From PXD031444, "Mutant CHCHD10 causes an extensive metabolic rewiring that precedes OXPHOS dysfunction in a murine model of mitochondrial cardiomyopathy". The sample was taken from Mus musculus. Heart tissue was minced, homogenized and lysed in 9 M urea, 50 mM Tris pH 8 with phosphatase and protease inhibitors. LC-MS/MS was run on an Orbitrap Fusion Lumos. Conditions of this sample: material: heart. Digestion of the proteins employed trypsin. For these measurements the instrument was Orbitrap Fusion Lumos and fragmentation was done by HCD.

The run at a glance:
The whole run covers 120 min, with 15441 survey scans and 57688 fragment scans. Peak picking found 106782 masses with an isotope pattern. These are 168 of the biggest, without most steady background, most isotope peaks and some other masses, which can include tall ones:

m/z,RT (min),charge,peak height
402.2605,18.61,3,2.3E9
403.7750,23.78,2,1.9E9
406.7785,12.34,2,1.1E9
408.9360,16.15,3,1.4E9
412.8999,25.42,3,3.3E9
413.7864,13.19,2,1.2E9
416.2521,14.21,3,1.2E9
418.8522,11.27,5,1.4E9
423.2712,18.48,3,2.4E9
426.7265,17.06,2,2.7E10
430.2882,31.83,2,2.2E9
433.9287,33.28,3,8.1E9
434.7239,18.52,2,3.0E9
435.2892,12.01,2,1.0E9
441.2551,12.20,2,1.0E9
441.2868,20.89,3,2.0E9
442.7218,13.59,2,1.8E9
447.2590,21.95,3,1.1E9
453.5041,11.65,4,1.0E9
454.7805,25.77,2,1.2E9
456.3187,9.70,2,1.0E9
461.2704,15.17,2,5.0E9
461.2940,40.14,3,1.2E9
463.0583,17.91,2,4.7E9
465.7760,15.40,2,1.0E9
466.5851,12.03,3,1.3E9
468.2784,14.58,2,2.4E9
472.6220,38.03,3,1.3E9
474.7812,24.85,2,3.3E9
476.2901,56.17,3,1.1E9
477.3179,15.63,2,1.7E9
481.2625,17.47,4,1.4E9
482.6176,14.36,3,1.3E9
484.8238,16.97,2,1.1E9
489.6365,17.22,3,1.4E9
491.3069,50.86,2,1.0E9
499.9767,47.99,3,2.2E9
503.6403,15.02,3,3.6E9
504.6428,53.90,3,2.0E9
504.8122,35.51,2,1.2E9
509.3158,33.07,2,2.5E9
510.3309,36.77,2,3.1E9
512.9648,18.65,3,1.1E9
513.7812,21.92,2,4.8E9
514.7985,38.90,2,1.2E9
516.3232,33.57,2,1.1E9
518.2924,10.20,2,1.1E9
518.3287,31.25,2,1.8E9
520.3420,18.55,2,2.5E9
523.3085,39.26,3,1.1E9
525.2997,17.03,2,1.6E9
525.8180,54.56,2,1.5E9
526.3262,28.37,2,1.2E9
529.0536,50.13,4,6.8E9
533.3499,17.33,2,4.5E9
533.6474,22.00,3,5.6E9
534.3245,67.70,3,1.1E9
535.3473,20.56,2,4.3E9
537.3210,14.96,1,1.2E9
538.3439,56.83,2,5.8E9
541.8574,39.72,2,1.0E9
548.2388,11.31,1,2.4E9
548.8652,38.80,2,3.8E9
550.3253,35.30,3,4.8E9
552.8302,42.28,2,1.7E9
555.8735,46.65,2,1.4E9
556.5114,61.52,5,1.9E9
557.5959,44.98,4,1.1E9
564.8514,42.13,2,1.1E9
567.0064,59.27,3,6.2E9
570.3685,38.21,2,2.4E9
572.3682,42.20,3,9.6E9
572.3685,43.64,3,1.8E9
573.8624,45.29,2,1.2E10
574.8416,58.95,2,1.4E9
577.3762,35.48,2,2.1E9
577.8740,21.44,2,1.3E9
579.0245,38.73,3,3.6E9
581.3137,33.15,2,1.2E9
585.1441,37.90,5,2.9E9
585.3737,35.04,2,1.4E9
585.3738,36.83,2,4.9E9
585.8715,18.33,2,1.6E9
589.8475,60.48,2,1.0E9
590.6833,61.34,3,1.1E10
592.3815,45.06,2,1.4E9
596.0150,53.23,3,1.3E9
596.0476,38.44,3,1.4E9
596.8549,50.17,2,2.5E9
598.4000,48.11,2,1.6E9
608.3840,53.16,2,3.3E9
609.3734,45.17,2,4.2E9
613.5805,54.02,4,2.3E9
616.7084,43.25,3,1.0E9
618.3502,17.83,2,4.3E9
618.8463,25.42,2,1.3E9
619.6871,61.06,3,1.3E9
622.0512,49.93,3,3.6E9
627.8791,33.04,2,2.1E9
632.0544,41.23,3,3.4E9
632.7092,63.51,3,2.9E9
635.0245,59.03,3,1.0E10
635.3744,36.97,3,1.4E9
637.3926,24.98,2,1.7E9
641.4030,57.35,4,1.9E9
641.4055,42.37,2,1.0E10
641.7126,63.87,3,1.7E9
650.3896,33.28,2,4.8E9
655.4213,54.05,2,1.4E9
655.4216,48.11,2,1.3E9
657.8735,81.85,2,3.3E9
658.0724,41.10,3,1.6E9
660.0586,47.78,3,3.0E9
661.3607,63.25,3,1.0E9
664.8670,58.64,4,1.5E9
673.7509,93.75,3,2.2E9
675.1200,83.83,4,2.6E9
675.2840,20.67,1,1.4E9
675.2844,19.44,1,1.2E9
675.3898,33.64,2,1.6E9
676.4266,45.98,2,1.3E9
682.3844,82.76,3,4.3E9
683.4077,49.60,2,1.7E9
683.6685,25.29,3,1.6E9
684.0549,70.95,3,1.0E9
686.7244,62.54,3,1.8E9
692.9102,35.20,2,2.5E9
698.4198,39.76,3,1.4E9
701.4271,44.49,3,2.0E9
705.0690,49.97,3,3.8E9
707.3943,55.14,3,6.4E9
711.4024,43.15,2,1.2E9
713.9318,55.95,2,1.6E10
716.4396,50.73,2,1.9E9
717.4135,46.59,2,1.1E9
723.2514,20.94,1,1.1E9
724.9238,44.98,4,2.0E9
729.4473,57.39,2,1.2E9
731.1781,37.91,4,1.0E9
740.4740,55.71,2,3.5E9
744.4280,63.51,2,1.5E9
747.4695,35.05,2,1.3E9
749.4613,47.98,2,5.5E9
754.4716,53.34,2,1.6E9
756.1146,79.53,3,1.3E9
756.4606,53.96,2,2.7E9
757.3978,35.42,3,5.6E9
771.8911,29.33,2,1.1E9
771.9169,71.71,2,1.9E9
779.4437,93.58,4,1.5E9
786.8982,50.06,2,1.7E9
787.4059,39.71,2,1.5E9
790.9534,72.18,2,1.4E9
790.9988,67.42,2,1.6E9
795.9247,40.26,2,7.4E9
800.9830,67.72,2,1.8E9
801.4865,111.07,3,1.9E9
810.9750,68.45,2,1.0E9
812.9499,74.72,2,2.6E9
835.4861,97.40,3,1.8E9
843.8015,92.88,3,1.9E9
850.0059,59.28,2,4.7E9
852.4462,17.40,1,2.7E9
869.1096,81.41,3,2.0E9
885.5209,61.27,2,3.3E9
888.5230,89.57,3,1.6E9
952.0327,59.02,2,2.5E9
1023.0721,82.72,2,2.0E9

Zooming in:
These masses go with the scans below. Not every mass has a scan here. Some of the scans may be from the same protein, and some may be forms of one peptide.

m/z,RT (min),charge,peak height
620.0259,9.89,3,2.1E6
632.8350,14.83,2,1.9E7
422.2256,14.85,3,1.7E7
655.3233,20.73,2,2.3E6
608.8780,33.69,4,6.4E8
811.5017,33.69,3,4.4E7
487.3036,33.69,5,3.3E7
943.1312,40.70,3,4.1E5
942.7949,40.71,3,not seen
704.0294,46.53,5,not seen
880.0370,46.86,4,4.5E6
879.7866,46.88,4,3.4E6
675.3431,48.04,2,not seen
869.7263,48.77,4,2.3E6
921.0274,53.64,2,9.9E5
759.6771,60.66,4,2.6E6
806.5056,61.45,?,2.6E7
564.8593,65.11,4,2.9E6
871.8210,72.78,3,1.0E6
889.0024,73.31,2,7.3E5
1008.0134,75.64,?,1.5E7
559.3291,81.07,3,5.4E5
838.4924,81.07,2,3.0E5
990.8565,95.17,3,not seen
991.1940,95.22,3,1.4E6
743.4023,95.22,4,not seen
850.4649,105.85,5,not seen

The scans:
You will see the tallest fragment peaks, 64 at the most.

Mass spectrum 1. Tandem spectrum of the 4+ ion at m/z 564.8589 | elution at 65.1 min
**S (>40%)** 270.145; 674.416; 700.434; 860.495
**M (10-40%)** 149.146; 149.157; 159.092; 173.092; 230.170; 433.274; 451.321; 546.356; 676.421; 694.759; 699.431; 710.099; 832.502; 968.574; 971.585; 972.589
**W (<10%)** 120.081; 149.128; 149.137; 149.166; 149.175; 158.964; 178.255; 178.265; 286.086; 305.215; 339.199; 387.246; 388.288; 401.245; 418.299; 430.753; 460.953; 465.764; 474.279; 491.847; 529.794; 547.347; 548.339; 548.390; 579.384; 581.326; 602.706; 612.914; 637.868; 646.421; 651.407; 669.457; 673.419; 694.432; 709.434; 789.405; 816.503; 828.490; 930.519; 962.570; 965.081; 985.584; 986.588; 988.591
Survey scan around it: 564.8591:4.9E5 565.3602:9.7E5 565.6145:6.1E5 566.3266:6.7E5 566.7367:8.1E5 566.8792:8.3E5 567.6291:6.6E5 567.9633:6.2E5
Peptide: [TMTpro]-SERELLEIVK[TMTpro]K[TMTpro] - 90%
From: S-adenosylmethionine synthase isoform type-2 (Mat2a, Q3THS6)
Matched peaks: 451.32 -> y1 +K[TMTpro], 491.85 -> y3^2 +VK[TMTpro], 548.39 -> y4^2 +I, 612.91 -> y5^2 +E, 669.46 -> y6^2 +L, 579.38 -> y9^3 +REL, 339.20 -> b3^2 +[TMTpro]-SER, 581.33 -> b7^2, 637.87 -> b8^2 +I, 602.71 -> b10^3 +VK[TMTpro], 789.41 -> b4-NH3, 305.22 -> intact tag

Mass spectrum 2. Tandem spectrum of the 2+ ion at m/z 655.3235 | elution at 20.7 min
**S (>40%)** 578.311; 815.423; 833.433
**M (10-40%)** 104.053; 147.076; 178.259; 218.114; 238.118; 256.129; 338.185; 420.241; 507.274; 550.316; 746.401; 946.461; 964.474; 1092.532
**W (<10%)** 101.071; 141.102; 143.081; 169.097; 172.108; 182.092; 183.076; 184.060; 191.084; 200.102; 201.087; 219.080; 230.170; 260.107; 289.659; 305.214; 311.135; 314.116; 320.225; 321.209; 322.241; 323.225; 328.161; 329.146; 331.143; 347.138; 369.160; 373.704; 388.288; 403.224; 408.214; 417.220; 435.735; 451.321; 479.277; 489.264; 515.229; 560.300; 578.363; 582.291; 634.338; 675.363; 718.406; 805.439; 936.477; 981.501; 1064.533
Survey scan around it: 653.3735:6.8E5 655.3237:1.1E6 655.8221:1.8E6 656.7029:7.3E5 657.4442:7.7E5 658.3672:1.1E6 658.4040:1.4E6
Peptide: [TMTpro]-DSAPASMQAQ - 99%
From: Large ribosomal subunit protein mL43 (Mrpl43, Q5RL20)
Matched peaks: 147.08 -> y1 +Q, 218.11 -> y2 +A, 420.24 -> b1 +[TMTpro]-D, 507.27 -> b2 +S, 578.31 -> b3 +A, 675.36 -> b4 +P, 746.40 -> b5 +A, 833.43 -> b6 +S, 964.47 -> b7 +M, 1092.53 -> b8 +Q, 200.10 -> y2-H2O, 201.09 -> y2-NH3, 328.16 -> y3-H2O, 329.15 -> y3-NH3, 489.26 -> b2-H2O, 560.30 -> b3-H2O, 815.42 -> b6-H2O, 946.46 -> b7-H2O, 479.28 -> a2, 550.32 -> a3, 718.41 -> a5, 805.44 -> a6, 936.48 -> a7, 1064.53 -> a8, 141.10 -> internal AP-CO, 169.10 -> internal AP, 191.08 -> internal SM-CO, 219.08 -> internal SM, 238.12 -> internal SAP-H2O, 256.13 -> internal SAP, 260.11 -> internal MQ, 331.14 -> internal MQA, 347.14 -> internal SMQ, 515.23 -> internal PASMQ, 101.07 -> imm(Q), 104.05 -> imm(M), 305.21 -> intact tag

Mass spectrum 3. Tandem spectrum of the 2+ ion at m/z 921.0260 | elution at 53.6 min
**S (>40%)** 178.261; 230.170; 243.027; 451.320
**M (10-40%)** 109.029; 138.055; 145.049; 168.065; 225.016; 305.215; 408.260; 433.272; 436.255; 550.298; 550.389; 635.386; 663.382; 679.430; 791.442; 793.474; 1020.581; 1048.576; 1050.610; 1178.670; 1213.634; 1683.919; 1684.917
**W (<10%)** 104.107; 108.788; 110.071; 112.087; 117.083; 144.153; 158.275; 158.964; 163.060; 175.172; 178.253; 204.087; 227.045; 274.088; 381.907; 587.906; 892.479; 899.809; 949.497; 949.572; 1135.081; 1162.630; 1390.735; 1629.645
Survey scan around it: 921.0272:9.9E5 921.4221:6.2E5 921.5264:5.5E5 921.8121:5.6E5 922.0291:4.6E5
Peptide: [TMTpro]-MNLQTGVNEVK[TMTpro] - 99%
From: Nucleotide exchange factor SIL1 (Sil1, Q9EPK6)
Matched peaks: 451.32 -> y1 +K[TMTpro], 550.39 -> y2 +V, 679.43 -> y3 +E, 793.47 -> y4 +N, 949.57 -> y6 +GV, 1050.61 -> y7 +T, 1178.67 -> y8 +Q, 436.26 -> b1 +[TMTpro]-M, 550.30 -> b2 +N, 663.38 -> b3 +L, 791.44 -> b4 +Q, 1048.58 -> b7 +TGV, 1162.63 -> b8 +N, 1390.74 -> b10 +EV, 408.26 -> a1, 635.39 -> a3, 1020.58 -> a7, 305.22 -> intact tag

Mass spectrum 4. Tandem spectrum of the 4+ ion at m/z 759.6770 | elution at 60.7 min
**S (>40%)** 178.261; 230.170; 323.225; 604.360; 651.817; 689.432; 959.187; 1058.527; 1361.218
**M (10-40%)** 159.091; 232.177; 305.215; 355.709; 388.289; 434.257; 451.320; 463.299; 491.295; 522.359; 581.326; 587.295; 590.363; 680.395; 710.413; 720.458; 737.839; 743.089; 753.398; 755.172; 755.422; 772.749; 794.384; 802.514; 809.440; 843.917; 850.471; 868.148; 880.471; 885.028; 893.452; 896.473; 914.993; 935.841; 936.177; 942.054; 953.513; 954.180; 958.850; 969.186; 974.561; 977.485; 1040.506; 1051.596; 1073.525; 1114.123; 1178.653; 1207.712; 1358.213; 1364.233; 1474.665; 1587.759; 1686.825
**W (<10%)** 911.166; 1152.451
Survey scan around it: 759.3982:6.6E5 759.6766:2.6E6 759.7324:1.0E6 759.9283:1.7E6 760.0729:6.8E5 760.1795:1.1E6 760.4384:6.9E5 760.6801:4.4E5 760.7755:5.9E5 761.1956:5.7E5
Peptide: [TMTpro]-EFVEAC[Carbamidomethyl]LNK[TMTpro]EPSFRPTAK[TMTpro] - 99%
From: Serine/threonine-protein kinase 24 (Stk24, Q99KH8)
Matched peaks: 451.32 -> y1 +K[TMTpro], 522.36 -> y2 +A, 720.46 -> y4 +PT, 1207.71 -> y8, 604.36 -> y8^2, 885.03 -> y10^2 +K[TMTpro]E, 590.36 -> y10^3, 942.05 -> y11^2 +N, 1114.12 -> y14^2 +AC[Carbamidomethyl]L, 743.09 -> y14^3, 1178.65 -> y15^2 +E, 868.15 -> y17^3 +FV, 434.26 -> b1 +[TMTpro]-E, 581.33 -> b2 +F, 680.40 -> b3 +V, 809.44 -> b4 +E, 880.47 -> b5 +A, 1040.51 -> b6 +C[Carbamidomethyl], 850.47 -> b9^2 +LNK[TMTpro], 914.99 -> b10^2 +E, 772.75 -> b14^3, 755.17 -> parent-H2O^4, 755.42 -> parent-NH3^4, 305.22 -> intact tag

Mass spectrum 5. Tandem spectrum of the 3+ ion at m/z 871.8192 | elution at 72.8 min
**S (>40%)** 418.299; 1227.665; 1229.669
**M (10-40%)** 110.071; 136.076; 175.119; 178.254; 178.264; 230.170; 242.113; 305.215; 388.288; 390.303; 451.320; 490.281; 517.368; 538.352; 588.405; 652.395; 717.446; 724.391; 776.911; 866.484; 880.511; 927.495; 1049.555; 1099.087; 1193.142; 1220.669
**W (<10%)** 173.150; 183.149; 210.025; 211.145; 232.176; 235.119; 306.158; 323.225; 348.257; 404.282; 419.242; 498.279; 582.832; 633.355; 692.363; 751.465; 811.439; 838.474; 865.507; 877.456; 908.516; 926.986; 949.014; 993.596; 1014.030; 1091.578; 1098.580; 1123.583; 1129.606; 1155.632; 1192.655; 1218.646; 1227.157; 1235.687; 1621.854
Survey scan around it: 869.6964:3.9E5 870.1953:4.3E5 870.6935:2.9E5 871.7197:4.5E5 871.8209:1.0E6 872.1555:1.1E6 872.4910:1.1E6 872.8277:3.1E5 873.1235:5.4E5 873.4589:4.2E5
Peptide: [TMTpro]-IVAEYLNGAVREENVNSK[TMTpro] - 99%
From: Large ribosomal subunit protein mL43 (Mrpl43, Q5RL20)
Matched peaks: 451.32 -> y1 +K[TMTpro], 538.35 -> y2 +S, 652.40 -> y3 +N, 751.47 -> y4 +V, 865.51 -> y5 +N, 1123.58 -> y7 +EE, 949.01 -> y14^2, 1098.58 -> y17^2 +VAE, 418.30 -> b1 +[TMTpro]-I, 517.37 -> b2 +V, 588.41 -> b3 +A, 717.45 -> b4 +E, 880.51 -> b5 +Y, 993.60 -> b6 +L, 1235.69 -> b9 +NGA, 390.30 -> a1, 136.08 -> imm(Y), 305.22 -> intact tag

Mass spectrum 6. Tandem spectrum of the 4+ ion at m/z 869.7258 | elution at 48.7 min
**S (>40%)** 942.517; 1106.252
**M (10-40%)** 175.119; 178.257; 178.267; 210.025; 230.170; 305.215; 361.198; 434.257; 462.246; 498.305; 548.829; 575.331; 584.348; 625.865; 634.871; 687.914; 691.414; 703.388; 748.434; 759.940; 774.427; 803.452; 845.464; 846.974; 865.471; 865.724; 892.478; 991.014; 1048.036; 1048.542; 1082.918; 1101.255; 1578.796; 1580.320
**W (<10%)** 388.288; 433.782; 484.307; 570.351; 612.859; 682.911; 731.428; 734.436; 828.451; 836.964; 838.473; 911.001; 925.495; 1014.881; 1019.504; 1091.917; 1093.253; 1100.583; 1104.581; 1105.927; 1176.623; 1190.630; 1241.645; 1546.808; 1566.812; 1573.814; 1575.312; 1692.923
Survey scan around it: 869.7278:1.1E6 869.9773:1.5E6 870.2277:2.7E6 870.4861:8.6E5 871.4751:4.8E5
Peptide: [TMTpro]-EK[TMTpro]ETATLNC[Carbamidomethyl]QSSGSK[TMTpro]PAAQLTWR - 99%
From: Cell adhesion molecule 3 (Cadm3, Q99N28)
Matched peaks: 175.12 -> y1 +R, 361.20 -> y2 +W, 462.25 -> y3 +T, 575.33 -> y4 +L, 703.39 -> y5 +Q, 774.43 -> y6 +A, 845.46 -> y7 +A, 942.52 -> y8 +P, 687.91 -> y9^2 +K[TMTpro], 731.43 -> y10^2 +S, 759.94 -> y11^2 +G, 803.45 -> y12^2 +S, 1692.92 -> y13 +S, 846.97 -> y13^2, 911.00 -> y14^2 +Q, 991.01 -> y15^2 +C[Carbamidomethyl], 1048.04 -> y16^2 +N, 1104.58 -> y17^2 +L, 1190.63 -> y19^2 +AT, 1014.88 -> y22^3 +K[TMTpro]ET, 434.26 -> b1 +[TMTpro]-E, 433.78 -> b2^2 +K[TMTpro], 498.31 -> b3^2 +E, 548.83 -> b4^2 +T, 584.35 -> b5^2 +A, 634.87 -> b6^2 +T, 691.41 -> b7^2 +L, 748.43 -> b8^2 +N, 828.45 -> b9^2 +C[Carbamidomethyl], 892.48 -> b10^2 +Q, 1101.26 -> b22^3, 925.50 -> y8-NH3, 625.87 -> b6-H2O^2, 865.47 -> parent-NH3^4, 734.44 -> internal K[TMTpro]ETA, 305.22 -> intact tag, 865.72 -> parent-NH3^4 M+1, 1048.54 -> y16^2 M+1

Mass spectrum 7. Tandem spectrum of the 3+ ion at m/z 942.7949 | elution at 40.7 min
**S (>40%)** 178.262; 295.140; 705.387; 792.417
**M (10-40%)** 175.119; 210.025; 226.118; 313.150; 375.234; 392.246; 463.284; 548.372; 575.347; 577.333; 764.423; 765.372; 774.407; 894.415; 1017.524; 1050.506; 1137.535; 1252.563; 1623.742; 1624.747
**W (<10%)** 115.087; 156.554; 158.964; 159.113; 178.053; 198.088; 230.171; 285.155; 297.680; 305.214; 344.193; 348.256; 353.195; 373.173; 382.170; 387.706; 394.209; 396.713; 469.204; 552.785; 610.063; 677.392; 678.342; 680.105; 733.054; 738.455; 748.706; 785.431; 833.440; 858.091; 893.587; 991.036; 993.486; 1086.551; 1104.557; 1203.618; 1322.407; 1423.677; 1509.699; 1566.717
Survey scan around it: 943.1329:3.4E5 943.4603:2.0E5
Peptide: [TMTpro]-SANQSPQSVGGSGIDSGVESTSDSLR - 99%
From: Phosphatidate phosphatase LPIN1 (Lpin1, Q91ZP3)
Matched peaks: 175.12 -> y1 +R, 375.23 -> y3 +SL, 678.34 -> y6 +TSD, 765.37 -> y7 +S, 894.42 -> y8 +E, 993.49 -> y9 +V, 1050.51 -> y10 +G, 1137.54 -> y11 +S, 1252.56 -> y12 +D, 1509.70 -> y15 +SGI, 1566.72 -> y16 +G, 1623.74 -> y17 +G, 392.25 -> b1 +[TMTpro]-S, 463.28 -> b2 +A, 705.39 -> b4 +NQ, 792.42 -> b5 +S, 1017.52 -> b7 +PQ, 1104.56 -> b8 +S, 1203.62 -> b9 +V, 774.41 -> b5-H2O, 1086.55 -> b8-H2O, 677.39 -> a4, 764.42 -> a5, 226.12 -> internal PQ, 295.14 -> internal QSP-H2O, 313.15 -> internal QSP, 373.17 -> internal SGID, 305.21 -> intact tag, 1624.75 -> y17 M+1

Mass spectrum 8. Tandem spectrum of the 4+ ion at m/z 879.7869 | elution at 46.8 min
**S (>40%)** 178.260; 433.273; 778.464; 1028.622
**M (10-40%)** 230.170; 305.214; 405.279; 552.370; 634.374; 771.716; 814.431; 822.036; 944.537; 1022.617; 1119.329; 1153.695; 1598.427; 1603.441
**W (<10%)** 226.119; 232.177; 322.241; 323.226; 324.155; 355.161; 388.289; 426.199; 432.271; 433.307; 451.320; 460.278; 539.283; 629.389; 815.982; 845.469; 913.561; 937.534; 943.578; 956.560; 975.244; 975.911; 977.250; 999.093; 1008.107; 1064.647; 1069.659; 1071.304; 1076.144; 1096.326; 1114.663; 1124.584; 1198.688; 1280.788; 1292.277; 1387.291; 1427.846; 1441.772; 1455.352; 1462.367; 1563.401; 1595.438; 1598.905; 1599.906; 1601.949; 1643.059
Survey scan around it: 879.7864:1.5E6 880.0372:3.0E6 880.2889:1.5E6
Peptide: [TMTpro]-QPPESLK[TMTpro]LEAGDK[TMTpro]K[TMTpro]PETK[TMTpro] - 99%
From: NADH dehydrogenase [ubiquinone] iron-sulfur protein 3, mitochondrial (Ndufs3, Q9DCT2)
Matched peaks: 451.32 -> y1 +K[TMTpro], 552.37 -> y2 +T, 778.46 -> y4 +PE, 1643.06 -> y6 +K[TMTpro]K[TMTpro], 822.04 -> y6^2, 943.58 -> y9^2 +AGD, 629.39 -> y9^3, 1008.11 -> y10^2 +E, 1064.65 -> y11^2 +L, 1280.79 -> y12^2 +K[TMTpro], 1028.62 -> y17^3, 771.72 -> y17^4, 433.27 -> b1 +[TMTpro]-Q, 815.98 -> b9^2, 937.53 -> b12^2 +AGD, 1153.70 -> b13^2 +K[TMTpro], 913.56 -> b14^3 +K[TMTpro], 1022.62 -> b17^3 +PET, 433.31 -> y1-H2O, 999.09 -> y10-H2O^2, 405.28 -> a1, 324.16 -> internal PPE, 305.21 -> intact tag

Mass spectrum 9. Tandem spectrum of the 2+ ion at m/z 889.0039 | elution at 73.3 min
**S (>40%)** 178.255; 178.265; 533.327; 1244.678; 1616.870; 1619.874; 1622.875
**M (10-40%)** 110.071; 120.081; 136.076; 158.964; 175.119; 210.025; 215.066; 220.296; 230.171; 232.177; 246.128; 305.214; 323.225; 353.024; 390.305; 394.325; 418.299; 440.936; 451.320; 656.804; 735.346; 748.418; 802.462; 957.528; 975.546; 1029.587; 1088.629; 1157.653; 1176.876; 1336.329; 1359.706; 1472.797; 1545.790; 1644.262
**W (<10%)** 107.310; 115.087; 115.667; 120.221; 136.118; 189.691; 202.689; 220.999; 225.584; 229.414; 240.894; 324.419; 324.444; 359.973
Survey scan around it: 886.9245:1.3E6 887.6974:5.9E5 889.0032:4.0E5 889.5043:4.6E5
Peptide: [TMTpro]-LDSQQVLQLC[Carbamidomethyl]LR - 99%
From: BLOC-1-related complex subunit 5 (Borcs5, Q9D920)
Matched peaks: 175.12 -> y1 +R, 802.46 -> y6, 1029.59 -> y8 +QV, 1157.65 -> y9 +Q, 1244.68 -> y10 +S, 1359.71 -> y11 +D, 418.30 -> b1 +[TMTpro]-L, 533.33 -> b2 +D, 748.42 -> b4 +SQ, 975.55 -> b6 +QV, 1088.63 -> b7 +L, 957.53 -> b6-H2O, 390.31 -> a1, 305.21 -> intact tag

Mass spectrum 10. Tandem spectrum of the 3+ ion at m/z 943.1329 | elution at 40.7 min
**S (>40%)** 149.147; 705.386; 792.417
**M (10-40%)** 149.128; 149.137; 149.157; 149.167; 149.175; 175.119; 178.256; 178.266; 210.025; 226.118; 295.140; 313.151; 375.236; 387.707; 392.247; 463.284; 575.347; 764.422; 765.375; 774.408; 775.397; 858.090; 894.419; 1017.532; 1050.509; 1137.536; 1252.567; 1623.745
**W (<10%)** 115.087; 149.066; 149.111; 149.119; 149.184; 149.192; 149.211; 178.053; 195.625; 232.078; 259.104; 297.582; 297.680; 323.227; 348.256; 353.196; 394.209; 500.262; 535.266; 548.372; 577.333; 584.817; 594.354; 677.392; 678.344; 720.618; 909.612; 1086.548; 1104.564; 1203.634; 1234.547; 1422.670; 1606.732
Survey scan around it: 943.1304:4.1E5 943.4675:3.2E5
Peptide: [TMTpro]-SANQSPQSVGGSGIDSGVESTSDSLR selected as M+1 - 99%
From: Phosphatidate phosphatase LPIN1 (Lpin1, Q91ZP3)
Matched peaks: 175.12 -> y1 +R, 375.24 -> y3 +SL, 678.34 -> y6 +TSD, 765.38 -> y7 +S, 894.42 -> y8 +E, 1050.51 -> y10 +GV, 1137.54 -> y11 +S, 1252.57 -> y12 +D, 1422.67 -> y14 +GI, 1623.75 -> y17 +GGS, 392.25 -> b1 +[TMTpro]-S, 463.28 -> b2 +A, 577.33 -> b3 +N, 705.39 -> b4 +Q, 792.42 -> b5 +S, 1017.53 -> b7 +PQ, 1104.56 -> b8 +S, 1203.63 -> b9 +V, 1234.55 -> y12-H2O, 1606.73 -> y17-NH3, 774.41 -> b5-H2O, 775.40 -> b5-NH3, 1086.55 -> b8-H2O, 677.39 -> a4, 764.42 -> a5, 226.12 -> internal PQ, 259.10 -> internal GGSG, 295.14 -> internal QSP-H2O, 313.15 -> internal QSP

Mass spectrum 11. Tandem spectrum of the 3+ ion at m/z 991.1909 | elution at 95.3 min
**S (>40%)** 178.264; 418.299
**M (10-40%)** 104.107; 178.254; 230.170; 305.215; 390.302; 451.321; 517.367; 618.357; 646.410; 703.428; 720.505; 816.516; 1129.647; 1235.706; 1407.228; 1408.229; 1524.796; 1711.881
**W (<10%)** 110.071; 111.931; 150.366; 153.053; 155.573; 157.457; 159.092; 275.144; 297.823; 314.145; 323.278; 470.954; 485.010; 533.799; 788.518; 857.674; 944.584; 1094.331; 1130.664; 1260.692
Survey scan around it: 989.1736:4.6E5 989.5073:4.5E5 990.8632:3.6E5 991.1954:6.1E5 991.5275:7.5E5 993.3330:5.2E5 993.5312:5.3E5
Peptide: [TMTpro]-LVEGLQGQMWSSDWAEELRK[TMTpro] selected as M+1 - 99%
From: 2-hydroxyacyl-CoA lyase 2 (Ilvbl, Q8BU33)
Matched peaks: 451.32 -> y1 +K[TMTpro], 720.51 -> y3 +LR, 1235.71 -> y7, 618.36 -> y7^2, 1524.80 -> y10 +SSD, 418.30 -> b1 +[TMTpro]-L, 517.37 -> b2 +V, 646.41 -> b3 +E, 703.43 -> b4 +G, 816.52 -> b5 +L, 1129.65 -> b8 +QGQ, 1260.69 -> b9 +M, 390.30 -> a1, 788.52 -> a5, 314.15 -> internal QGQ, 159.09 -> imm(W), 305.22 -> intact tag

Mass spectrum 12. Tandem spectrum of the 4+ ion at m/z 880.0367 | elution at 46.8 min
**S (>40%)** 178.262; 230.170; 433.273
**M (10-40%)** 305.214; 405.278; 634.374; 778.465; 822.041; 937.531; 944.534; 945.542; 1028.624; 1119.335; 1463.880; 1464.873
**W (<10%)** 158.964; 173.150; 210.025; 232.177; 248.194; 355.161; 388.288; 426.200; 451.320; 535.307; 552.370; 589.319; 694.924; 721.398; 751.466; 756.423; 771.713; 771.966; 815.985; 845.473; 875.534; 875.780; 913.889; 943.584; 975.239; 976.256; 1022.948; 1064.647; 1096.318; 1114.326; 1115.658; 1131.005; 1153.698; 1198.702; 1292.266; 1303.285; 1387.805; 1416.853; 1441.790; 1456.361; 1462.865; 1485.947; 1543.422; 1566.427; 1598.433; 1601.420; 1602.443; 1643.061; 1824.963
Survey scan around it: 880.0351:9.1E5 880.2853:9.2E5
Peptide: [TMTpro]-QPPESLK[TMTpro]LEAGDK[TMTpro]K[TMTpro]PETK[TMTpro] selected as M+1 - 99%
From: NADH dehydrogenase [ubiquinone] iron-sulfur protein 3, mitochondrial (Ndufs3, Q9DCT2)
Matched peaks: 451.32 -> y1 +K[TMTpro], 552.37 -> y2 +T, 778.47 -> y4 +PE, 1643.06 -> y6 +K[TMTpro]K[TMTpro], 822.04 -> y6^2, 943.58 -> y9^2 +AGD, 1064.65 -> y11^2 +LE, 1028.62 -> y17^3, 771.71 -> y17^4, 433.27 -> b1 +[TMTpro]-Q, 756.42 -> b4 +PPE, 694.92 -> b7^2 +SLK[TMTpro], 751.47 -> b8^2 +L, 815.99 -> b9^2 +E, 937.53 -> b12^2 +AGD, 405.28 -> a1, 875.53 -> parent-NH3^4, 305.21 -> intact tag, 771.97 -> y17^4 M+1, 875.78 -> parent-NH3^4 M+1

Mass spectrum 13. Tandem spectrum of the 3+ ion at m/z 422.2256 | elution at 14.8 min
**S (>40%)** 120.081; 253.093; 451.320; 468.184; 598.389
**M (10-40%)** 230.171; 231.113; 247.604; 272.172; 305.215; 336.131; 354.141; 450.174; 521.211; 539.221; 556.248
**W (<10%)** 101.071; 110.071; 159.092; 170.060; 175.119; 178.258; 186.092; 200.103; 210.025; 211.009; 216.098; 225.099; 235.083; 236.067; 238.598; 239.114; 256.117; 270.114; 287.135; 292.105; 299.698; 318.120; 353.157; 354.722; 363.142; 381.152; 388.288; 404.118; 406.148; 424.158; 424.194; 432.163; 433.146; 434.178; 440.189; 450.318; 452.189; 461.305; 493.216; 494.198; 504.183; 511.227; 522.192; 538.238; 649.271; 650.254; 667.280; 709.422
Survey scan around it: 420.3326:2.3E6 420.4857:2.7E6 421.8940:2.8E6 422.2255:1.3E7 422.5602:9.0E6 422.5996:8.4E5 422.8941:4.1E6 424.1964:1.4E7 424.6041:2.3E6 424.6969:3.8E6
Peptide: DHTNAQFK[TMTpro] - 99%
From: NADH dehydrogenase [ubiquinone] iron-sulfur protein 3, mitochondrial (Ndufs3, Q9DCT2)
Matched peaks: 451.32 -> y1 +K[TMTpro], 598.39 -> y2 +F, 299.70 -> y2^2, 253.09 -> b2 +DH, 354.14 -> b3 +T, 468.18 -> b4 +N, 539.22 -> b5 +A, 270.11 -> b5^2, 667.28 -> b6 +Q, 709.42 -> y3-NH3, 235.08 -> b2-H2O, 336.13 -> b3-H2O, 450.17 -> b4-H2O, 521.21 -> b5-H2O, 522.19 -> b5-NH3, 649.27 -> b6-H2O, 650.25 -> b6-NH3, 225.10 -> a2, 440.19 -> a4, 511.23 -> a5, 200.10 -> internal AQ, 216.10 -> internal TN, 239.11 -> internal HT, 287.14 -> internal TNA, 353.16 -> internal HTN, 424.19 -> internal HTNA, 101.07 -> imm(Q), 110.07 -> imm(H), 120.08 -> imm(F), 305.22 -> intact tag

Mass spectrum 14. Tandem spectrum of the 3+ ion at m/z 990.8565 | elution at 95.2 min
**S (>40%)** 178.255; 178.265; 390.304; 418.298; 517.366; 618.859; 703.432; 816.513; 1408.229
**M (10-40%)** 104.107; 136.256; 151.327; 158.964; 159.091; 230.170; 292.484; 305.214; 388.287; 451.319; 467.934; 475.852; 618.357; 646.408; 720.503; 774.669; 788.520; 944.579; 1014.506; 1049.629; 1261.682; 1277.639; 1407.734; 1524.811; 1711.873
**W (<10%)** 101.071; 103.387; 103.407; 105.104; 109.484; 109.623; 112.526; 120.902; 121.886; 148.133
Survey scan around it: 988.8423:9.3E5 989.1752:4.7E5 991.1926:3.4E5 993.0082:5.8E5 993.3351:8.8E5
Peptide: [TMTpro]-LVEGLQGQMWSSDWAEELRK[TMTpro] - 99%
From: 2-hydroxyacyl-CoA lyase 2 (Ilvbl, Q8BU33)
Matched peaks: 451.32 -> y1 +K[TMTpro], 720.50 -> y3 +LR, 1049.63 -> y6 +AEE, 618.36 -> y7^2 +W, 1524.81 -> y10 +SSD, 418.30 -> b1 +[TMTpro]-L, 517.37 -> b2 +V, 646.41 -> b3 +E, 703.43 -> b4 +G, 816.51 -> b5 +L, 944.58 -> b6 +Q, 390.30 -> a1, 788.52 -> a5, 101.07 -> imm(Q), 159.09 -> imm(W), 305.21 -> intact tag, 618.86 -> y7^2 M+1

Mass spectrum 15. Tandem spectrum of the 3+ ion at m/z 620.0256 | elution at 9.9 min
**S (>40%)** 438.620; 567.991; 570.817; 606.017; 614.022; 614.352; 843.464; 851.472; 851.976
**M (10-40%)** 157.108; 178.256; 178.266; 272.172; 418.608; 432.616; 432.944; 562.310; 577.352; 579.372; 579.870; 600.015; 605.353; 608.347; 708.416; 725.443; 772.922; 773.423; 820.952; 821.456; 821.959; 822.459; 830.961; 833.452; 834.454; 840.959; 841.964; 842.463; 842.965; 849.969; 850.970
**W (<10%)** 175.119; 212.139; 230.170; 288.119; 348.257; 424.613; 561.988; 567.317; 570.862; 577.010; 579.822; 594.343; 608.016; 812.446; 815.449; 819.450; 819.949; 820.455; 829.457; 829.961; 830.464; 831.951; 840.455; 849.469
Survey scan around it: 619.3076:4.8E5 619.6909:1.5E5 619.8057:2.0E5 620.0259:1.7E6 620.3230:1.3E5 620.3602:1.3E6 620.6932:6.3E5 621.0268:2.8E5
Peptide: ESAAADK[TMTpro]RPTVRPR - 30%
From: NADH dehydrogenase [ubiquinone] iron-sulfur protein 3, mitochondrial (Ndufs3, Q9DCT2), if the peptide is right
Matched peaks: 175.12 -> y1 +R, 272.17 -> y2 +P, 725.44 -> y6, 577.01 -> y13^3, 288.12 -> b3 +ESA, 567.32 -> b8^2, 157.11 -> y1-H2O, 708.42 -> y6-NH3, 614.02 -> parent-H2O^3, 614.35 -> parent-NH3^3

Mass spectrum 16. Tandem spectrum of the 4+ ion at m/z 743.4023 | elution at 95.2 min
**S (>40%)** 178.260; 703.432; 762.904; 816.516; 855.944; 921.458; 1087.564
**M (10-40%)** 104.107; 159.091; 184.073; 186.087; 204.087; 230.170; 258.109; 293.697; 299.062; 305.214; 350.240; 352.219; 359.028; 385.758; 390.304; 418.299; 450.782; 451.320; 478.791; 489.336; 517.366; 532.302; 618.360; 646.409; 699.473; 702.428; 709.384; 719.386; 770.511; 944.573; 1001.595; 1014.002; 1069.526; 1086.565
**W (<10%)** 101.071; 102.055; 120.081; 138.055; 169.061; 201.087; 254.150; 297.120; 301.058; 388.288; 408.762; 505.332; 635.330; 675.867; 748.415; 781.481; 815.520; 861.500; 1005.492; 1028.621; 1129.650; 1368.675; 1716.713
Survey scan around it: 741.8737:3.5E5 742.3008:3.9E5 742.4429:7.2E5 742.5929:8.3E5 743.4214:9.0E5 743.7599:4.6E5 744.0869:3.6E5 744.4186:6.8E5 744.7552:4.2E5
The same neutral mass as scan 14, at another charge and at about the same time. Recurring here: that scan's b1, b2, b3, b4, b5, b6, y1 and y7^2.
Peptide: [TMTpro]-LVEGLQGQMWSSDWAEELRK[TMTpro] - 90%
From: 2-hydroxyacyl-CoA lyase 2 (Ilvbl, Q8BU33)
Matched peaks: 451.32 -> y1 +K[TMTpro], 618.36 -> y7^2, 675.87 -> y8^2 +D, 719.39 -> y9^2 +S, 762.90 -> y10^2 +S, 855.94 -> y11^2 +W, 921.46 -> y12^2 +M, 1014.00 -> y14^2 +GQ, 418.30 -> b1 +[TMTpro]-L, 517.37 -> b2 +V, 646.41 -> b3 +E, 703.43 -> b4 +G, 816.52 -> b5 +L, 944.57 -> b6 +Q, 1001.60 -> b7 +G, 1129.65 -> b8 +Q, 1005.49 -> y14-NH3^2, 1069.53 -> y15-NH3^2, 390.30 -> a1, 186.09 -> internal QG, 201.09 -> internal AE, 101.07 -> imm(Q), 102.06 -> imm(E), 159.09 -> imm(W), 305.21 -> intact tag

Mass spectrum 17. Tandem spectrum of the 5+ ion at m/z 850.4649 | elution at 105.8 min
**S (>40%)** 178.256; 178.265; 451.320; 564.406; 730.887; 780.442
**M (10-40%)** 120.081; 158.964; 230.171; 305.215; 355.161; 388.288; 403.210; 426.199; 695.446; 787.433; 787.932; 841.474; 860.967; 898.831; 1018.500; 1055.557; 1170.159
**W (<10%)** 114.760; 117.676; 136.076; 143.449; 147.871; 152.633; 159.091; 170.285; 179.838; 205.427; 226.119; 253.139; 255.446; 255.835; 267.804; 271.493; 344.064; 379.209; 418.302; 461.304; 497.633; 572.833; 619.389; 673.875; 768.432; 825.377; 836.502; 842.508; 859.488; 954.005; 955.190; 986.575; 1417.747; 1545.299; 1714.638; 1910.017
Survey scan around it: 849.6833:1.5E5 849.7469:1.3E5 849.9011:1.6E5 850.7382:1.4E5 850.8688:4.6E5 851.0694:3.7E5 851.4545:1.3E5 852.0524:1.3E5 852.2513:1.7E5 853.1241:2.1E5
Peptide: [TMTpro]-NRDDLLLNSDIFWK[TMTpro]PQEAVQGDVGSFMIK[TMTpro] - 90%
From: 2-hydroxyacyl-CoA lyase 2 (Ilvbl, Q8BU33)
Matched peaks: 451.32 -> y1 +K[TMTpro], 564.41 -> y2 +I, 695.45 -> y3 +M, 842.51 -> y4 +F, 986.58 -> y6 +GS, 1910.02 -> y15, 403.21 -> b4^2, 572.83 -> b7^2 +LLL, 730.89 -> b10^2 +NSD, 787.43 -> b11^2 +I, 860.97 -> b12^2 +F, 954.01 -> b13^2 +W, 1170.16 -> b14^2 +K[TMTpro], 780.44 -> b14^3, 955.19 -> b19^3, 226.12 -> internal PQ, 355.16 -> internal PQE, 426.20 -> internal PQEA, 619.39 -> internal WK[TMTpro], 120.08 -> imm(F), 159.09 -> imm(W), 305.22 -> intact tag, 787.93 -> b11^2 M+1

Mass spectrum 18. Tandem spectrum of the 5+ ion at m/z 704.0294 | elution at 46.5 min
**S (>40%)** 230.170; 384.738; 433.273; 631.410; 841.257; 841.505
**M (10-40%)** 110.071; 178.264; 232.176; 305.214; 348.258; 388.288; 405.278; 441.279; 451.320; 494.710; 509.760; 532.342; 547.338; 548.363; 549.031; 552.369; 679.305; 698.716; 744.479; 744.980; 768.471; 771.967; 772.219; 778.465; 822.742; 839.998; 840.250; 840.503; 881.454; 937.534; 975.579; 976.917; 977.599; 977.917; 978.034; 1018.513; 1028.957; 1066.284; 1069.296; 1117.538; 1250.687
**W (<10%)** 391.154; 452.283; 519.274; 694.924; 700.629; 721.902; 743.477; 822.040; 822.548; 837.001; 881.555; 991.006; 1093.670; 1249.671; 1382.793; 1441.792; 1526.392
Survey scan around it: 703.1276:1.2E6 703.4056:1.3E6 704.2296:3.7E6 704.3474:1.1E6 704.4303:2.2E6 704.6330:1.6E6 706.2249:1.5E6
The same neutral mass as scan 8, at another charge and at about the same time. The peaks in common include that scan's b1, b12^2, y1, y2, y4 and y6^2.
Peptide: [TMTpro]-QPPESLK[TMTpro]LEAGDK[TMTpro]K[TMTpro]PETK[TMTpro] - 90%
From: NADH dehydrogenase [ubiquinone] iron-sulfur protein 3, mitochondrial (Ndufs3, Q9DCT2)
Matched peaks: 451.32 -> y1 +K[TMTpro], 552.37 -> y2 +T, 778.47 -> y4 +PE, 822.04 -> y6^2 +K[TMTpro]K[TMTpro], 548.36 -> y6^3, 433.27 -> b1 +[TMTpro]-Q, 694.92 -> b7^2, 937.53 -> b12^2, 405.28 -> a1, 700.63 -> parent-NH3^5, 305.21 -> intact tag, 822.55 -> y6^2 M+1

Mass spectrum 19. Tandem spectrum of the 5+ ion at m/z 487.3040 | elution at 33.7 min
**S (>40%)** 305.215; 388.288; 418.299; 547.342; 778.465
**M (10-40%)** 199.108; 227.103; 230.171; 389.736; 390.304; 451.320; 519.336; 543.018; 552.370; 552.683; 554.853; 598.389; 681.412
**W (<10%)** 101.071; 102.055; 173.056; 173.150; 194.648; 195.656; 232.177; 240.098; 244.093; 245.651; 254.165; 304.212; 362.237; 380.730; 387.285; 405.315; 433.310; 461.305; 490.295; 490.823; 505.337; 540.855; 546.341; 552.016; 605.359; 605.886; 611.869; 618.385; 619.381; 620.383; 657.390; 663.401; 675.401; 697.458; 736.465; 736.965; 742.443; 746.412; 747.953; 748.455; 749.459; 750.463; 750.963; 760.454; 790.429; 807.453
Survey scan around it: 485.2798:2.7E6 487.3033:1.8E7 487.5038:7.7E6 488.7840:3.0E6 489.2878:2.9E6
Against scan 18, the neutral mass is about 1083.63 Da lighter. Recurring here: that scan's y1, y2 and y4.
Peptide: [TMTpro]-LEAGDK[TMTpro]K[TMTpro]PETK[TMTpro] - 99%
From: NADH dehydrogenase [ubiquinone] iron-sulfur protein 3, mitochondrial (Ndufs3, Q9DCT2)
Matched peaks: 451.32 -> y1 +K[TMTpro], 552.37 -> y2 +T, 681.41 -> y3 +E, 778.47 -> y4 +P, 389.74 -> y4^2, 605.89 -> y5^2 +K[TMTpro], 418.30 -> b1 +[TMTpro]-L, 547.34 -> b2 +E, 618.39 -> b3 +A, 675.40 -> b4 +G, 790.43 -> b5 +D, 611.87 -> b6^2 +K[TMTpro], 433.31 -> y1-H2O, 663.40 -> y3-H2O, 760.45 -> y4-H2O, 380.73 -> y4-H2O^2, 657.39 -> b4-H2O, 390.30 -> a1, 173.06 -> internal GD, 199.11 -> internal PE-CO, 227.10 -> internal PE, 244.09 -> internal AGD, 605.36 -> internal GDK[TMTpro], 102.06 -> imm(E), 305.22 -> intact tag

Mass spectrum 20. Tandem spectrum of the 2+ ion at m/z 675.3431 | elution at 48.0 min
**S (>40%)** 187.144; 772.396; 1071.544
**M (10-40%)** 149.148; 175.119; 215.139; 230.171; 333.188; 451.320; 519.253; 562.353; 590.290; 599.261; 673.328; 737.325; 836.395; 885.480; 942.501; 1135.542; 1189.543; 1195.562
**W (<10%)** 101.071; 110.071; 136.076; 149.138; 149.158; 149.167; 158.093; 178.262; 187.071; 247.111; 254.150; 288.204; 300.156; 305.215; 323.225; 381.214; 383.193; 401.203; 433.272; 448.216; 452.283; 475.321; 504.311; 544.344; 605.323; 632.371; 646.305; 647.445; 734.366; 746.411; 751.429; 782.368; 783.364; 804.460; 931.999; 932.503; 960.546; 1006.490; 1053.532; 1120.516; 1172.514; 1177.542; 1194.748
Peptide: [TMTpro]-FIADC[Carbamidomethyl]YTR - 90%
From: Ubiquitin carboxyl-terminal hydrolase 24 (Usp24, B1AY13)
Matched peaks: 175.12 -> y1 +R, 599.26 -> y4 +C[Carbamidomethyl]YT, 452.28 -> b1 +[TMTpro]-F, 751.43 -> b4 +IAD, 158.09 -> y1-NH3, 136.08 -> imm(Y), 305.22 -> intact tag

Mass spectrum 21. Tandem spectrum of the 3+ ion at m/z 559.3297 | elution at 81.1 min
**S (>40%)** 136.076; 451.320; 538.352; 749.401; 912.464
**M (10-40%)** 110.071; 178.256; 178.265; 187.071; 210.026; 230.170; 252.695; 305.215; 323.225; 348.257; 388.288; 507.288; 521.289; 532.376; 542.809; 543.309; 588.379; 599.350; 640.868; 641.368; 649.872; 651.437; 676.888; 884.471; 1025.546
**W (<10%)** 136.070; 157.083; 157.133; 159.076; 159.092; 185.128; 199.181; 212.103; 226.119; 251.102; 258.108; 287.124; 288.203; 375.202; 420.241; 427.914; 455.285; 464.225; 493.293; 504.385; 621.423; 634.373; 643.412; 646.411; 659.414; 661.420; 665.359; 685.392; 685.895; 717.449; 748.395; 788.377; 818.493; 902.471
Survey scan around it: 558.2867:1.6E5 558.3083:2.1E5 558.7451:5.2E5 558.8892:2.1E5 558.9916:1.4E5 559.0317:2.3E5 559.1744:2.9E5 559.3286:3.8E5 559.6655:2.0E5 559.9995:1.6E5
Peptide: [TMTpro]-DTIDYLLSK[TMTpro] - 99%
From: Diacylglycerol O-acyltransferase 2 (Dgat2, Q9DCV3)
Matched peaks: 451.32 -> y1 +K[TMTpro], 538.35 -> y2 +S, 651.44 -> y3 +L, 420.24 -> b1 +[TMTpro]-D, 521.29 -> b2 +T, 634.37 -> b3 +I, 749.40 -> b4 +D, 912.46 -> b5 +Y, 1025.55 -> b6 +L, 493.29 -> a2, 884.47 -> a5, 136.08 -> imm(Y), 305.22 -> intact tag

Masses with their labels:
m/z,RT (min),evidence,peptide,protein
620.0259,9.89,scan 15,ESAAADK[TMTpro]RPTVRPR (only a guess),"Ndufs3, if the peptide is right"
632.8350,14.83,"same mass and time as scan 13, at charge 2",DHTNAQFK[TMTpro],Ndufs3
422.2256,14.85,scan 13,DHTNAQFK[TMTpro],Ndufs3
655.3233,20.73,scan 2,[TMTpro]-DSAPASMQAQ,Mrpl43
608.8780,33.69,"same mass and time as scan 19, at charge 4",[TMTpro]-LEAGDK[TMTpro]K[TMTpro]PETK[TMTpro],Ndufs3
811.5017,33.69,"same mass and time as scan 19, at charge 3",[TMTpro]-LEAGDK[TMTpro]K[TMTpro]PETK[TMTpro],Ndufs3
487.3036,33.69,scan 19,[TMTpro]-LEAGDK[TMTpro]K[TMTpro]PETK[TMTpro],Ndufs3
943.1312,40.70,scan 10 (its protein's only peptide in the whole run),[TMTpro]-SANQSPQSVGGSGIDSGVESTSDSLR selected as M+1,Lpin1 (rests on one peptide)
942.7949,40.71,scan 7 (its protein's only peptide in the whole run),[TMTpro]-SANQSPQSVGGSGIDSGVESTSDSLR,Lpin1 (rests on one peptide)
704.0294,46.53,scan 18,[TMTpro]-QPPESLK[TMTpro]LEAGDK[TMTpro]K[TMTpro]PETK[TMTpro],Ndufs3
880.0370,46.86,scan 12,[TMTpro]-QPPESLK[TMTpro]LEAGDK[TMTpro]K[TMTpro]PETK[TMTpro] selected as M+1,Ndufs3
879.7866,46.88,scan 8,[TMTpro]-QPPESLK[TMTpro]LEAGDK[TMTpro]K[TMTpro]PETK[TMTpro],Ndufs3
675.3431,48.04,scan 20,[TMTpro]-FIADC[Carbamidomethyl]YTR,Usp24
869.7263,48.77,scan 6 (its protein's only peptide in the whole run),[TMTpro]-EK[TMTpro]ETATLNC[Carbamidomethyl]QSSGSK[TMTpro]PAAQLTWR,Cadm3 (rests on one peptide)
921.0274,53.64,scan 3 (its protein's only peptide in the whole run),[TMTpro]-MNLQTGVNEVK[TMTpro],Sil1 (rests on one peptide)
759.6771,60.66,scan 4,[TMTpro]-EFVEAC[Carbamidomethyl]LNK[TMTpro]EPSFRPTAK[TMTpro],Stk24
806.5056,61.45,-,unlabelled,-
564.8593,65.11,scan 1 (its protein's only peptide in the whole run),[TMTpro]-SERELLEIVK[TMTpro]K[TMTpro],Mat2a (rests on one peptide)
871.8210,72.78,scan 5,[TMTpro]-IVAEYLNGAVREENVNSK[TMTpro],Mrpl43
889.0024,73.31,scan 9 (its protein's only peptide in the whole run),[TMTpro]-LDSQQVLQLC[Carbamidomethyl]LR,Borcs5 (rests on one peptide)
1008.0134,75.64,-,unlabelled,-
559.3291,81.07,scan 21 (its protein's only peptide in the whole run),[TMTpro]-DTIDYLLSK[TMTpro],Dgat2 (rests on one peptide)
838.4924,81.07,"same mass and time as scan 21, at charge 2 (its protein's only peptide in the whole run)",[TMTpro]-DTIDYLLSK[TMTpro],Dgat2 (rests on one peptide)
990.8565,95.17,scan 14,[TMTpro]-LVEGLQGQMWSSDWAEELRK[TMTpro],Ilvbl
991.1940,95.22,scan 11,[TMTpro]-LVEGLQGQMWSSDWAEELRK[TMTpro] selected as M+1,Ilvbl
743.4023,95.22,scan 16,[TMTpro]-LVEGLQGQMWSSDWAEELRK[TMTpro],Ilvbl
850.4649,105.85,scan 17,[TMTpro]-NRDDLLLNSDIFWK[TMTpro]PQEAVQGDVGSFMIK[TMTpro],Ilvbl

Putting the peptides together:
- Scans 2 and 5: 2 peptides of Large ribosomal subunit protein mL43 (Mrpl43, Q5RL20). These scans cover residues 75-92 and 150-159 of its 159 residues.
- Scans 8, 12, 13, 18 and 19: 3 peptides of NADH dehydrogenase [ubiquinone] iron-sulfur protein 3, mitochondrial (Ndufs3, Q9DCT2). These scans cover residues 101-108 and 246-263 of its 263 residues. Scan 15 may belong here too.
- Scans 11, 14, 16 and 17: 2 peptides of 2-hydroxyacyl-CoA lyase 2 (Ilvbl, Q8BU33). These scans cover residues 376-424 of its 632 residues.